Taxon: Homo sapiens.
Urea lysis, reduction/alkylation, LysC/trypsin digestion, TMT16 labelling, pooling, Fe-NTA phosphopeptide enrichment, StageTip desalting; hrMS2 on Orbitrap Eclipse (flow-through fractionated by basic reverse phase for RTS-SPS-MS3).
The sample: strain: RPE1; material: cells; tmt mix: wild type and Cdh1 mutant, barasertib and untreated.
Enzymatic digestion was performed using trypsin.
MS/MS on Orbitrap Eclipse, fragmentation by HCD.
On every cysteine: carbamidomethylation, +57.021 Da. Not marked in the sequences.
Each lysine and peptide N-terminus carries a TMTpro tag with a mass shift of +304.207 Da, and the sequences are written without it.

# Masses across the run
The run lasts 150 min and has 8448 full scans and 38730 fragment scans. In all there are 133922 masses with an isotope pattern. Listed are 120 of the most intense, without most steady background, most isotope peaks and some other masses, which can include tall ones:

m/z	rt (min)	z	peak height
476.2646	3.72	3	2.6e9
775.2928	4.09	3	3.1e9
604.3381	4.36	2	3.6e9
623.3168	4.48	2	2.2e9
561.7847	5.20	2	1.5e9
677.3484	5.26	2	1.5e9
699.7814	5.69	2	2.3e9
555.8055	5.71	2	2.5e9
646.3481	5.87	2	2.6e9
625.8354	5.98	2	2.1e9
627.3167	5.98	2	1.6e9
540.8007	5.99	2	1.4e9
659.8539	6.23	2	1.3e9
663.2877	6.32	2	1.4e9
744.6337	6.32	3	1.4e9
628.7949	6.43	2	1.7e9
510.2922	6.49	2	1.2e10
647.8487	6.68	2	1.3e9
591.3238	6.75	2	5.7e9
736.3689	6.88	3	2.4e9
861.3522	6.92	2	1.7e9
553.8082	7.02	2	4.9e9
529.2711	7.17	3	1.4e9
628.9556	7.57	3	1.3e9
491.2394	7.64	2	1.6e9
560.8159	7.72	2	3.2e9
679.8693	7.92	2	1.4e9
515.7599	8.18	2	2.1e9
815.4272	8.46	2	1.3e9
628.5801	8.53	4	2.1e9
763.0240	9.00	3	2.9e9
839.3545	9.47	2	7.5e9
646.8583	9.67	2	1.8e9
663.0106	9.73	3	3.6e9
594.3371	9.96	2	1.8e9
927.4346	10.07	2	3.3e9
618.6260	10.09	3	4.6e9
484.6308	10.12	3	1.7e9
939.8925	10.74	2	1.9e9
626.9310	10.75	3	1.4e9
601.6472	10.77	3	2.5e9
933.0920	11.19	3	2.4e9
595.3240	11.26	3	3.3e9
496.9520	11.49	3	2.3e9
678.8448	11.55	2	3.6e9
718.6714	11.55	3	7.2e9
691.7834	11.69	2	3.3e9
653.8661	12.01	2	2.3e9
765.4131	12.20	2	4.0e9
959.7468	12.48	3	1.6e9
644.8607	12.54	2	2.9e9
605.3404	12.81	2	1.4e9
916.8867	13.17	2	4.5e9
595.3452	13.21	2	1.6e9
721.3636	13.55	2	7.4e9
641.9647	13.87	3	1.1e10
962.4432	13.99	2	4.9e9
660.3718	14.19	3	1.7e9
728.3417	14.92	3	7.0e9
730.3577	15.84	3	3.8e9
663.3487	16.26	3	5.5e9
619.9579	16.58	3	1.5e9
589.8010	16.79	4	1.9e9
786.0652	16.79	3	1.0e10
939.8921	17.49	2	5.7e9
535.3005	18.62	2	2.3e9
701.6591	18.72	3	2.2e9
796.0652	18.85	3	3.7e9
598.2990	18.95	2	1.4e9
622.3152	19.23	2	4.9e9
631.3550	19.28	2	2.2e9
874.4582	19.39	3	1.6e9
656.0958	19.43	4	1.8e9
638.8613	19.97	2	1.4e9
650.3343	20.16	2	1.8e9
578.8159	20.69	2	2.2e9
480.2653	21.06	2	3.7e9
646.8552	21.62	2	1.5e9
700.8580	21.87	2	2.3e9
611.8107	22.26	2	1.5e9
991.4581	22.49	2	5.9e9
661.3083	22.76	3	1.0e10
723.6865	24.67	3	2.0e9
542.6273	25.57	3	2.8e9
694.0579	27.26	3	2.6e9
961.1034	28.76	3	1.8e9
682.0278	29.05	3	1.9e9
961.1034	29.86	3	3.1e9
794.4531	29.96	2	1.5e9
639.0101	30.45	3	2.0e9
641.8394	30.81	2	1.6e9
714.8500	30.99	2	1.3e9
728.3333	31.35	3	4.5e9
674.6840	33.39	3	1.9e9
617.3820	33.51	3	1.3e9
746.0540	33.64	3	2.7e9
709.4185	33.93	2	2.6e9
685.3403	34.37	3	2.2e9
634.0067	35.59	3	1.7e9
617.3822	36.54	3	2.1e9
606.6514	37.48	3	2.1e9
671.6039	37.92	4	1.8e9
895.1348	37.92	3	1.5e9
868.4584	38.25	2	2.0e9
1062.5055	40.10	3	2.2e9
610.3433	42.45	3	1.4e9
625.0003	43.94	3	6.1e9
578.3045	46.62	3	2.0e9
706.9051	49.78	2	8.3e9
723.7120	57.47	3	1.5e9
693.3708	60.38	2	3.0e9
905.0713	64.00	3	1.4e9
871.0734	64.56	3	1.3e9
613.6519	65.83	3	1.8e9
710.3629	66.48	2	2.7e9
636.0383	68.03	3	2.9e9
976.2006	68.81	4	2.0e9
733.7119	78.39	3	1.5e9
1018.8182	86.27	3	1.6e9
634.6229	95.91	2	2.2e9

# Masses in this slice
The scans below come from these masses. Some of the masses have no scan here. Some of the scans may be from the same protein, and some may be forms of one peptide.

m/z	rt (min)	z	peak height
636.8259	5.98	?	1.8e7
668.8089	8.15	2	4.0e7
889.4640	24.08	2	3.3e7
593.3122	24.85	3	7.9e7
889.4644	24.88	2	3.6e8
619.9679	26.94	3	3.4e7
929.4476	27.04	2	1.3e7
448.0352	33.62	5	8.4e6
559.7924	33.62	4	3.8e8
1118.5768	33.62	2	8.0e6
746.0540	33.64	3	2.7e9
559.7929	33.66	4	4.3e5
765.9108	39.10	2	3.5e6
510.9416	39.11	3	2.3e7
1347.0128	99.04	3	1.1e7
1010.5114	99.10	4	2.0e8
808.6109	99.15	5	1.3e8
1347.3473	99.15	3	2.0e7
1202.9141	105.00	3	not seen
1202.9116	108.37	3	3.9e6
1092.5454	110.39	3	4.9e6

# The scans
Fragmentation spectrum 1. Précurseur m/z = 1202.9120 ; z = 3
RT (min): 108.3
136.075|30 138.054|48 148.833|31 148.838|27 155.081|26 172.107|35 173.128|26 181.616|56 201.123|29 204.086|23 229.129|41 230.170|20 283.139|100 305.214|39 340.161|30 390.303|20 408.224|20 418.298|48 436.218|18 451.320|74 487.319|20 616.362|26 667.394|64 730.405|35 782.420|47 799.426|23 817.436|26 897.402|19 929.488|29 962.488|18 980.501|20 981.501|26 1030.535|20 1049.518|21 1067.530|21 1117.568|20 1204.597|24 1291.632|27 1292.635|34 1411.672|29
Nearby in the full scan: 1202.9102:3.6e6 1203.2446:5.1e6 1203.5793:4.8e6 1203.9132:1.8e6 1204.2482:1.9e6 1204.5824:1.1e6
Best hit: IS(ph)ENSYSLDDLEIGPGQLSSSTFDSEK
How sure: 99%
Peak annotations: 451.32 is y1, 667.39 is y3, 782.42 is y4, 929.49 is y5, 1030.54 is y6, 1117.57 is y7, 1204.60 is y8, 1291.63 is y9, 418.30 is b1, 487.32 is b2-H3PO4, 616.36 is b3-H3PO4, 730.41 is b4-H3PO4, 817.44 is b5-H3PO4, 897.40 is b5-H2O, 980.50 is b6-H3PO4, 1067.53 is b7-H3PO4, 390.30 is a1, 155.08 is int. GP, 173.13 is int. SL-CO, 201.12 is int. SL, 283.14 is int. PGQ, 340.16 is int. GPGQ, 136.08 is immonium Y, 305.21 is intact tag, 1292.64 is y9 isotope

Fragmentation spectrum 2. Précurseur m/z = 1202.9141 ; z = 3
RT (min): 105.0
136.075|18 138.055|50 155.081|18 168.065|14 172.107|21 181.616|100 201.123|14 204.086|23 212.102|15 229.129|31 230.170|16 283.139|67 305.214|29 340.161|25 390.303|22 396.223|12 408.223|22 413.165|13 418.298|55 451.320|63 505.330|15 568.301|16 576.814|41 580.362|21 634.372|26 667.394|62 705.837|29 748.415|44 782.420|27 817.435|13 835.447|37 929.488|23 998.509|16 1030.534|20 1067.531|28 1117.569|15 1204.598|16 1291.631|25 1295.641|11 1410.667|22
The same precursor as scan 1, but 3 min earlier. A modification may sit on another residue here, which would move the fragments between the two sites. Recurring here: that scan's y1, y3, y4, y5, y6, y7, y8 and y9.
Best hit: ISENSYS(ph)LDDLEIGPGQLSSSTFDSEK
How sure: 99%
Peak annotations: 451.32 is y1, 580.36 is y2, 667.39 is y3, 782.42 is y4, 929.49 is y5, 1030.53 is y6, 1117.57 is y7, 1204.60 is y8, 1291.63 is y9, 418.30 is b1, 505.33 is b2, 634.37 is b3, 748.42 is b4, 835.45 is b5, 998.51 is b6, 817.44 is b5-H2O, 1067.53 is b7-H3PO4, 1295.64 is b9-H3PO4, 1410.67 is b10-H3PO4, 390.30 is a1, 155.08 is int. GP, 201.12 is int. LS, 212.10 is int. GPG, 283.14 is int. PGQ, 340.16 is int. GPGQ, 396.22 is int. PGQL, 136.08 is immonium Y, 305.21 is intact tag

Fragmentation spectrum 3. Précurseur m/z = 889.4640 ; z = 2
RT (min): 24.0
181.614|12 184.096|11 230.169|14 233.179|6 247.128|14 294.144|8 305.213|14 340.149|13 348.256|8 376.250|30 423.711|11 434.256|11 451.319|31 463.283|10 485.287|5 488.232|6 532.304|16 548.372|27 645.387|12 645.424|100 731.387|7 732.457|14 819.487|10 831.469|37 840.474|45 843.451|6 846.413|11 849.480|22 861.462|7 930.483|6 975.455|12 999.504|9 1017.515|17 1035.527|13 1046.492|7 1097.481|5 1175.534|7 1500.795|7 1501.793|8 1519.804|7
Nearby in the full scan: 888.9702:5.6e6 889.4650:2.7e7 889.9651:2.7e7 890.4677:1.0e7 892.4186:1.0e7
Best hit: ASS(ph)LSESSPPK
How sure: 85%
Competing matches: ASSLS(ph)ESSPPK - 10%
The peaks do not settle the modification site.
Peak annotations under the best match: 451.32 is y1, 548.37 is y2, 645.42 is y3, 732.46 is y4, 819.49 is y5, 376.25 is b1, 463.28 is b2, 532.30 is b3-H3PO4, 645.39 is b4-H3PO4, 861.46 is b6-H3PO4, 1035.53 is b8-H3PO4, 348.26 is a1, 840.47 is parent-H3PO4 2+, 305.21 is intact tag

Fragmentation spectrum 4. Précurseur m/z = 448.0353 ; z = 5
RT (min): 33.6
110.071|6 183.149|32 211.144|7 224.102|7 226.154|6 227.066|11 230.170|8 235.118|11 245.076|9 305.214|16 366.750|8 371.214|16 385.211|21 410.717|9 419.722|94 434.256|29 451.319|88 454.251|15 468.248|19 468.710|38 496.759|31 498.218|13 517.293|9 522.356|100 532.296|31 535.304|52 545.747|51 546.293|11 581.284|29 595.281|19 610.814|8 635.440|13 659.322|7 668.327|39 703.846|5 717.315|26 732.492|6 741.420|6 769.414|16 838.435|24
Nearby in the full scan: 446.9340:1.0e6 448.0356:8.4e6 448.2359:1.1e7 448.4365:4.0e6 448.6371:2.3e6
Best hit: ETPHS(ph)PGVEDAPIAK
How sure: 99%
Peak annotations: 451.32 is y1, 522.36 is y2, 635.44 is y3, 732.49 is y4, 366.75 is y4 2+, 434.26 is b1, 535.30 is b2, 769.41 is b4, 385.21 is b4 2+, 468.71 is b5 2+, 545.75 is b7 2+, 595.28 is b8 2+, 717.32 is b10 2+, 517.29 is b2-H2O, 838.44 is b5-H3PO4, 419.72 is b5-H3PO4 2+, 468.25 is b6-H3PO4 2+, 496.76 is b7-H3PO4 2+, 546.29 is b8-H3PO4 2+, 610.81 is b9-H3PO4 2+, 668.33 is b10-H3PO4 2+, 703.85 is b11-H3PO4 2+, 741.42 is a4, 183.15 is int. PI-CO, 211.14 is int. PI, 227.07 is int. ED-H2O, 235.12 is int. PH, 245.08 is int. ED, 498.22 is int. PGVED, 110.07 is immonium H, 305.21 is intact tag

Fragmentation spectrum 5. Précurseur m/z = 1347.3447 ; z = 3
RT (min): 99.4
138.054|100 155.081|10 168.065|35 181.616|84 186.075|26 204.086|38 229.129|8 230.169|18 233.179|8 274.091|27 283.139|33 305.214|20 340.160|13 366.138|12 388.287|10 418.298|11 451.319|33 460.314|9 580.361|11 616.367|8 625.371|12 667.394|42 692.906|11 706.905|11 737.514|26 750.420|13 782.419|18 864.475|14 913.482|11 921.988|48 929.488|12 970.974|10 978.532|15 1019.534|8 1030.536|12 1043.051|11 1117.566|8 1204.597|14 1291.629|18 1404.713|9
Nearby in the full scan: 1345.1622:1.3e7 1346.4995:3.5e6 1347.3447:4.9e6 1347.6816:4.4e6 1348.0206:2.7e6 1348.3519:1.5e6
Best hit: KIS(ph)ENSYSLDDLEIGPGQLSSSTFDSEK with an M+1 precursor
How sure: 80%
Competing matches: KISENS(ph)YSLDDLEIGPGQLSSSTFDSEK with an M+1 precursor - 20%
The peaks do not settle the modification site.
Peak annotations under the best match: 451.32 is y1, 580.36 is y2, 667.39 is y3, 782.42 is y4, 929.49 is y5, 1030.54 is y6, 1117.57 is y7, 1204.60 is y8, 1291.63 is y9, 1404.71 is y10, 737.51 is b1, 970.97 is b11 2+, 460.31 is b3-H3PO4 2+, 625.37 is b6-H3PO4 2+, 706.91 is b7-H3PO4 2+, 750.42 is b8-H3PO4 2+, 864.48 is b10-H3PO4 2+, 921.99 is b11-H3PO4 2+, 978.53 is b12-H3PO4 2+, 1043.05 is b13-H3PO4 2+, 155.08 is int. GP, 283.14 is int. PGQ, 340.16 is int. GPGQ, 305.21 is intact tag

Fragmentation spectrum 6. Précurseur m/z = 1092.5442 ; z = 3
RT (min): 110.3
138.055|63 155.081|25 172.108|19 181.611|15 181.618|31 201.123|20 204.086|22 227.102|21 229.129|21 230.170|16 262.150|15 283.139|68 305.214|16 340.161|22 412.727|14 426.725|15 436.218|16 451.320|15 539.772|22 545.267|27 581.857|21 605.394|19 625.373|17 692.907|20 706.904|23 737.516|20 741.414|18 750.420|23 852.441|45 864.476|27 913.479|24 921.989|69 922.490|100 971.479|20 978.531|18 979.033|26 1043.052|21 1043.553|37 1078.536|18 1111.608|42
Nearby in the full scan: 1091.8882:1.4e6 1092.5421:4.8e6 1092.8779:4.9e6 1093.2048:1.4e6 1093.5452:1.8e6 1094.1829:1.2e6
Best hit: KIS(ph)ENSYSLDDLEIGPGQLSSSTF
How sure: 75%
Competing matches: KISENS(ph)YSLDDLEIGPGQLSSSTF - 15%
The peaks do not settle the modification site.
Peak annotations under the best match: 737.52 is b1, 913.48 is b10 2+, 581.86 is b5-H3PO4 2+, 625.37 is b6-H3PO4 2+, 706.90 is b7-H3PO4 2+, 750.42 is b8-H3PO4 2+, 864.48 is b10-H3PO4 2+, 921.99 is b11-H3PO4 2+, 978.53 is b12-H3PO4 2+, 1043.05 is b13-H3PO4 2+, 283.14 is int. PGQ, 340.16 is int. GPGQ, 305.21 is intact tag, 922.49 is b11-H3PO4 2+ isotope, 979.03 is b12-H3PO4 2+ isotope, 1043.55 is b13-H3PO4 2+ isotope

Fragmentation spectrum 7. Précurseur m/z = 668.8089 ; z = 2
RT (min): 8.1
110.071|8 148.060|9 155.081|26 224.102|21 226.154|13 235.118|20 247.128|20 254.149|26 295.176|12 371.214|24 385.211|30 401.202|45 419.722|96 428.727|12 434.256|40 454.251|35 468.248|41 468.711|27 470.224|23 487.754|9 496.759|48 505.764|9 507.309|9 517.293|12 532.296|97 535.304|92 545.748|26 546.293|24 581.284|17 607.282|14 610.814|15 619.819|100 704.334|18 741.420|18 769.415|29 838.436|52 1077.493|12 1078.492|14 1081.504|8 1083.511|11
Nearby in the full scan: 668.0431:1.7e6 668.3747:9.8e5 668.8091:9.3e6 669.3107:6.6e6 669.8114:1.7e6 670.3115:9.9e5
Compared with scan 4, the neutral mass is about 899.54 Da lighter. Shared peaks include scan 4's b1, b2, b4, b4 2+, b5 2+ and b7 2+.
Best hit: ETPHS(ph)PGVE
How sure: 99%
Peak annotations: 148.06 is y1, 247.13 is y2, 401.20 is y4, 434.26 is b1, 535.30 is b2, 769.42 is b4, 385.21 is b4 2+, 468.71 is b5 2+, 545.75 is b7 2+, 470.22 is y5-H3PO4, 607.28 is y6-H3PO4, 704.33 is y7-H3PO4, 517.29 is b2-H2O, 838.44 is b5-H3PO4, 419.72 is b5-H3PO4 2+, 468.25 is b6-H3PO4 2+, 496.76 is b7-H3PO4 2+, 546.29 is b8-H3PO4 2+, 507.31 is a2, 741.42 is a4, 619.82 is parent-H3PO4 2+, 155.08 is int. PG, 235.12 is int. PH, 254.15 is int. PGV, 110.07 is immonium H

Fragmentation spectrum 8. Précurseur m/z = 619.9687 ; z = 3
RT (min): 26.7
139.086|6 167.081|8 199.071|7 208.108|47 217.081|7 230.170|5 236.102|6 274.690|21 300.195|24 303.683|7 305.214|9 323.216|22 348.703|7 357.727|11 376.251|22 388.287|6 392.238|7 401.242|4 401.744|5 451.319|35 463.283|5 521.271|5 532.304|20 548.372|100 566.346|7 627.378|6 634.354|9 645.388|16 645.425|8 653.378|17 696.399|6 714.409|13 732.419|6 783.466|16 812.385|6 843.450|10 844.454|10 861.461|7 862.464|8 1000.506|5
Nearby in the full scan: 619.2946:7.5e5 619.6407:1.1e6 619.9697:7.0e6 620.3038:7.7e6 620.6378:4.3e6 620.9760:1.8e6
Relative to scan 3, this peptide measures about 79.97 Da heavier. Shared peaks include that scan's b1, b2, y1, y2 and y3.
Best hit: ASS(ph)LSESS(ph)PPK
How sure: 90%
Peak annotations: 451.32 is y1, 548.37 is y2, 274.69 is y2 2+, 645.43 is y3, 323.22 is y3 2+, 376.25 is b1, 463.28 is b2, 357.73 is y4-H3PO4 2+, 401.24 is y5-H3PO4 2+, 532.30 is b3-H3PO4, 645.39 is b4-H3PO4, 732.42 is b5-H3PO4, 812.39 is b5-H2O, 861.46 is b6-H3PO4, 199.07 is int. SE-H2O, 217.08 is int. SE, 305.21 is intact tag, 862.46 is b6-H3PO4 isotope

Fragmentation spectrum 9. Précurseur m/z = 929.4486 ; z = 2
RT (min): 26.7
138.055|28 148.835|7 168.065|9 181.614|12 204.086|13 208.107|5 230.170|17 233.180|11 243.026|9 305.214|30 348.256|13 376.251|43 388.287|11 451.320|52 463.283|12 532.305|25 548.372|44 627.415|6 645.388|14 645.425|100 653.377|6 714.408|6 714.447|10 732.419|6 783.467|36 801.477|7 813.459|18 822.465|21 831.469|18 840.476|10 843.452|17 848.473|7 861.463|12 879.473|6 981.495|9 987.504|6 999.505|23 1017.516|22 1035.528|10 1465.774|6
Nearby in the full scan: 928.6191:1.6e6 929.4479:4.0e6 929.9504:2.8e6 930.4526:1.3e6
The same neutral mass as scan 8, at another charge and at about the same time. The peaks in common include that scan's b1, b2, y1, y2 and y3.
Best hit: ASS(ph)LSESS(ph)PPK
How sure: 80%
Competing matches: ASSLS(ph)ESS(ph)PPK - 15%
The peaks do not settle the modification site.
Peak annotations under the best match: 451.32 is y1, 548.37 is y2, 645.43 is y3, 376.25 is b1, 463.28 is b2, 627.42 is y3-H2O, 714.45 is y4-H3PO4, 801.48 is y5-H3PO4, 532.31 is b3-H3PO4, 645.39 is b4-H3PO4, 732.42 is b5-H3PO4, 861.46 is b6-H3PO4, 348.26 is a1, 305.21 is intact tag

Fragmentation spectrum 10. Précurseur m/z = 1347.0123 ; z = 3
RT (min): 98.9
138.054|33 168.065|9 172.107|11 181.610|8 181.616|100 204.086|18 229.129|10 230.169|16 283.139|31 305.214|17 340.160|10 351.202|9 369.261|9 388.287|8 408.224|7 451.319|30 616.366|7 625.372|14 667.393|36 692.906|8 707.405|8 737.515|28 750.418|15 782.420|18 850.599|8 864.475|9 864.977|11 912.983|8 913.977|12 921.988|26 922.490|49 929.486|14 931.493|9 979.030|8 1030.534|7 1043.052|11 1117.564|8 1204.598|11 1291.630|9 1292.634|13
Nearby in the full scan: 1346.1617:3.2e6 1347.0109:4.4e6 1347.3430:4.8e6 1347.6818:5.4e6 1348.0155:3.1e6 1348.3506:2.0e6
Against scan 2, the neutral mass is about 432.29 Da heavier. Shared peaks include that scan's y1, y3, y4, y5, y6, y7, y8 and y9. Moved by the same mass: that scan's b1 to 850.60 (b2 here).
Best hit: KISENS(ph)YSLDDLEIGPGQLSSSTFDSEK
How sure: 55%
Competing matches: KIS(ph)ENSYSLDDLEIGPGQLSSSTFDSEK - 40%
The peaks do not settle the modification site.
Peak annotations under the best match: 451.32 is y1, 667.39 is y3, 782.42 is y4, 929.49 is y5, 1030.53 is y6, 1117.56 is y7, 1204.60 is y8, 1291.63 is y9, 737.52 is b1, 369.26 is b1 2+, 850.60 is b2, 625.37 is b6-H3PO4 2+, 750.42 is b8-H3PO4 2+, 864.48 is b10-H3PO4 2+, 921.99 is b11-H3PO4 2+, 1043.05 is b13-H3PO4 2+, 283.14 is int. PGQ, 340.16 is int. GPGQ, 305.21 is intact tag, 864.98 is b10-H3PO4 2+ isotope, 922.49 is b11-H3PO4 2+ isotope, 1292.63 is y9 isotope

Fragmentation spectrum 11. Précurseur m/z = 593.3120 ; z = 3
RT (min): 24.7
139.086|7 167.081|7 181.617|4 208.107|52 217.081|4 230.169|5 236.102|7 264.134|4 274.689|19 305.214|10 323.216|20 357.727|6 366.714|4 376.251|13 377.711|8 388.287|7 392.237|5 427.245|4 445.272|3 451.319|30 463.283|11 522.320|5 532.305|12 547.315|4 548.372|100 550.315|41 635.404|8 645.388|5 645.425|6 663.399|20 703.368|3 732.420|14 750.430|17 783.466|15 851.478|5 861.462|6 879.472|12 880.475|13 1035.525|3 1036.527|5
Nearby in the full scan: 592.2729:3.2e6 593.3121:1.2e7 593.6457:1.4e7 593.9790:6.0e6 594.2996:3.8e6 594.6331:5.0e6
Same neutral mass as scan 3, in a different charge state. A modification may sit on another residue here, which would move the fragments between the two sites. Shared peaks include that scan's b1, b2, y1, y2 and y3.
Best hit: ASSLSESS(ph)PPK
How sure: 95%
Peak annotations: 451.32 is y1, 548.37 is y2, 274.69 is y2 2+, 645.43 is y3, 323.22 is y3 2+, 376.25 is b1, 463.28 is b2, 550.32 is b3, 663.40 is b4, 750.43 is b5, 879.47 is b6, 357.73 is y4-H3PO4 2+, 445.27 is b2-H2O, 532.31 is b3-H2O, 645.39 is b4-H2O, 732.42 is b5-H2O, 861.46 is b6-H2O, 1035.53 is b8-H3PO4, 522.32 is a3, 635.40 is a4, 851.48 is a6, 217.08 is int. SE, 305.21 is intact tag, 880.48 is b6 isotope

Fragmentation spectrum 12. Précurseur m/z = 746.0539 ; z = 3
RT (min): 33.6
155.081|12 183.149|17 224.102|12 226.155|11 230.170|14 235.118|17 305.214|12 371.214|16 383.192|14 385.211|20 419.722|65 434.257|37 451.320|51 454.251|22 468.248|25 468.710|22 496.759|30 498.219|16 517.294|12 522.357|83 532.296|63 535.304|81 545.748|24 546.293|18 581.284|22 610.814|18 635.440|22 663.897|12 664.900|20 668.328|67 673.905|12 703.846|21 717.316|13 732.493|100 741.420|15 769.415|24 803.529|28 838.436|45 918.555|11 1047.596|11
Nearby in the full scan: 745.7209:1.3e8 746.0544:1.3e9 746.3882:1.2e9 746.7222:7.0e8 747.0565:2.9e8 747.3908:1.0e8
The same neutral mass as scan 4, at another charge and at about the same time. The peaks in common include scan 4's b4 2+, b5 2+, b7 2+, b10 2+, y1, y2, y3 and y4.
Best hit: ETPHS(ph)PGVEDAPIAK
How sure: 99%
Peak annotations: 451.32 is y1, 522.36 is y2, 635.44 is y3, 732.49 is y4, 803.53 is y5, 918.56 is y6, 1047.60 is y7, 434.26 is b1, 535.30 is b2, 769.42 is b4, 385.21 is b4 2+, 468.71 is b5 2+, 545.75 is b7 2+, 717.32 is b10 2+, 517.29 is b2-H2O, 838.44 is b5-H3PO4, 419.72 is b5-H3PO4 2+, 468.25 is b6-H3PO4 2+, 496.76 is b7-H3PO4 2+, 546.29 is b8-H3PO4 2+, 610.81 is b9-H3PO4 2+, 668.33 is b10-H3PO4 2+, 703.85 is b11-H3PO4 2+, 741.42 is a4, 155.08 is int. PG, 235.12 is int. PH, 383.19 is int. PGVE, 498.22 is int. PGVED, 305.21 is intact tag

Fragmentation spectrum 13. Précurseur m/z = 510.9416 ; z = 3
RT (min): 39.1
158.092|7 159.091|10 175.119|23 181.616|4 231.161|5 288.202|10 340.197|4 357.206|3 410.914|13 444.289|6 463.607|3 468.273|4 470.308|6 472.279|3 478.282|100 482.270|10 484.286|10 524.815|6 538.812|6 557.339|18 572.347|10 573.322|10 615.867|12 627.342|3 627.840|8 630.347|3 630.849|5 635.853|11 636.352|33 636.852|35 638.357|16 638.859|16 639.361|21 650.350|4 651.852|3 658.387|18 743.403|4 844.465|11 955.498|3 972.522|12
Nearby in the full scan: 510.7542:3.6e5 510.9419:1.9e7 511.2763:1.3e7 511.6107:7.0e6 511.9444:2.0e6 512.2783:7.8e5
Best hit: RQWTSLS(ph)LR
How sure: 99%
Peak annotations: 175.12 is y1, 288.20 is y2, 231.16 is b1 2+, 482.27 is b5 2+, 538.81 is b6 2+, 158.09 is y1-NH3, 470.31 is y4-H3PO4, 557.34 is y5-H3PO4, 658.39 is y6-H3PO4, 844.47 is y7-H3PO4, 972.52 is y8-H3PO4, 572.35 is b2-NH3, 573.32 is b7-H3PO4 2+, 478.28 is parent-H3PO4 3+, 159.09 is immonium W

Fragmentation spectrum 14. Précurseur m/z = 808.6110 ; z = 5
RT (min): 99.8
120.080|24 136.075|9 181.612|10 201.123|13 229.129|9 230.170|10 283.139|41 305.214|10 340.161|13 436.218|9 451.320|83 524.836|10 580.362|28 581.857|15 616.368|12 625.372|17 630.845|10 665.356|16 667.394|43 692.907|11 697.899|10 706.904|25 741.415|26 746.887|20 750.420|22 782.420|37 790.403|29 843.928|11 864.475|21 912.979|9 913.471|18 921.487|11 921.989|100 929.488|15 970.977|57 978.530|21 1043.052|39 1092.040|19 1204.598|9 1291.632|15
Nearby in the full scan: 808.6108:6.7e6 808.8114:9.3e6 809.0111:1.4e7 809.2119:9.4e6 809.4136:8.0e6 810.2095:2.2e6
Compared with scan 2, this peptide measures about 432.30 Da heavier. The peaks in common include scan 2's y1, y2, y3, y4, y5, y8 and y9.
Best hit: KIS(ph)ENSYSLDDLEIGPGQLSSSTFDSEK
How sure: 99%
Peak annotations: 451.32 is y1, 580.36 is y2, 667.39 is y3, 782.42 is y4, 929.49 is y5, 1204.60 is y8, 1291.63 is y9, 843.93 is y13 2+, 630.85 is b5 2+, 913.47 is b10 2+, 970.98 is b11 2+, 1092.04 is b13 2+, 524.84 is b4-H3PO4 2+, 581.86 is b5-H3PO4 2+, 625.37 is b6-H3PO4 2+, 665.36 is b6-H2O 2+, 706.90 is b7-H3PO4 2+, 746.89 is b7-H2O 2+, 750.42 is b8-H3PO4 2+, 790.40 is b8-H2O 2+, 864.48 is b10-H3PO4 2+, 921.99 is b11-H3PO4 2+, 978.53 is b12-H3PO4 2+, 1043.05 is b13-H3PO4 2+, 201.12 is int. SL, 283.14 is int. PGQ, 340.16 is int. GPGQ, 120.08 is immonium F, 136.08 is immonium Y, 305.21 is intact tag

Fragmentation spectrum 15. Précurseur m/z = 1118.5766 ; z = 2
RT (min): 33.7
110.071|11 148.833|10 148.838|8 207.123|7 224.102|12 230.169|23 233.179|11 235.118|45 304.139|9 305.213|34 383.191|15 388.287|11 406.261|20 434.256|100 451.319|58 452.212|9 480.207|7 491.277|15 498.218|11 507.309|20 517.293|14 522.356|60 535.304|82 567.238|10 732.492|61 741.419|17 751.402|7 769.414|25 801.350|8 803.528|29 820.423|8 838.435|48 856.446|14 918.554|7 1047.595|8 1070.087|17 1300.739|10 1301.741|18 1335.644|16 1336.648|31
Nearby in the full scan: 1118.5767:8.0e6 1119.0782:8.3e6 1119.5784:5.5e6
The same neutral mass as scan 12, in a different charge state and at about the same time. Recurring here: that scan's b2, b4, y1, y2, y4, y5, y6 and y7.
Best hit: ETPHS(ph)PGVEDAPIAK
How sure: 99%
Peak annotations: 451.32 is y1, 522.36 is y2, 732.49 is y4, 803.53 is y5, 918.55 is y6, 1047.60 is y7, 1300.74 is y10, 434.26 is b1, 535.30 is b2, 769.41 is b4, 517.29 is b2-H2O, 751.40 is b4-H2O, 838.44 is b5-H3PO4, 1335.64 is b10-H3PO4, 406.26 is a1, 507.31 is a2, 741.42 is a4, 207.12 is int. PH-CO, 235.12 is int. PH, 383.19 is int. PGVE, 498.22 is int. PGVED, 110.07 is immonium H, 305.21 is intact tag

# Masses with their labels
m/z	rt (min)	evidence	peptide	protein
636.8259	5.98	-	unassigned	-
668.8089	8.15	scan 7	ETPHS(ph)PGVE	LIMA1
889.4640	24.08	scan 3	ASS(ph)LSESSPPK (site uncertain)	LIMA1
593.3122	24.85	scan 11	ASSLSESS(ph)PPK	LIMA1
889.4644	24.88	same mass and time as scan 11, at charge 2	ASSLSESS(ph)PPK	LIMA1
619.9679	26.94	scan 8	ASS(ph)LSESS(ph)PPK	LIMA1
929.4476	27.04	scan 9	ASS(ph)LSESS(ph)PPK (site uncertain)	LIMA1
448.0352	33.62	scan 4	ETPHS(ph)PGVEDAPIAK	LIMA1
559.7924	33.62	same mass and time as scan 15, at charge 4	ETPHS(ph)PGVEDAPIAK	LIMA1
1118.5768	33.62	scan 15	ETPHS(ph)PGVEDAPIAK	LIMA1
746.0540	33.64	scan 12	ETPHS(ph)PGVEDAPIAK	LIMA1
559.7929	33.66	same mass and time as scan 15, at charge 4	ETPHS(ph)PGVEDAPIAK	LIMA1
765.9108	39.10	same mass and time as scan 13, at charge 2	RQWTSLS(ph)LR	LIMA1
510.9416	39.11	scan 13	RQWTSLS(ph)LR	LIMA1
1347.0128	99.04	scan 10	KISENS(ph)YSLDDLEIGPGQLSSSTFDSEK (site uncertain)	LIMA1
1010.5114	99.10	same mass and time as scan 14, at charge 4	KIS(ph)ENSYSLDDLEIGPGQLSSSTFDSEK	LIMA1
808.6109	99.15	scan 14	KIS(ph)ENSYSLDDLEIGPGQLSSSTFDSEK	LIMA1
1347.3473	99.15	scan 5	KIS(ph)ENSYSLDDLEIGPGQLSSSTFDSEK with an M+1 precursor (site uncertain)	LIMA1
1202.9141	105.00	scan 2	ISENSYS(ph)LDDLEIGPGQLSSSTFDSEK	LIMA1
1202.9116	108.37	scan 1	IS(ph)ENSYSLDDLEIGPGQLSSSTFDSEK	LIMA1
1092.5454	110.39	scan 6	KIS(ph)ENSYSLDDLEIGPGQLSSSTF (site uncertain)	LIMA1

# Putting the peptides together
- Scans 1, 2, 3, 4, 5, 6, 7, 8, 9, 10, 11, 12, 13, 14 and 15: 7 peptides of LIM domain and actin-binding protein 1 (LIMA1, Q9UHB6). These scans cover residues 9-17, 223-250, 367-377 and 486-500 of its 759 residues.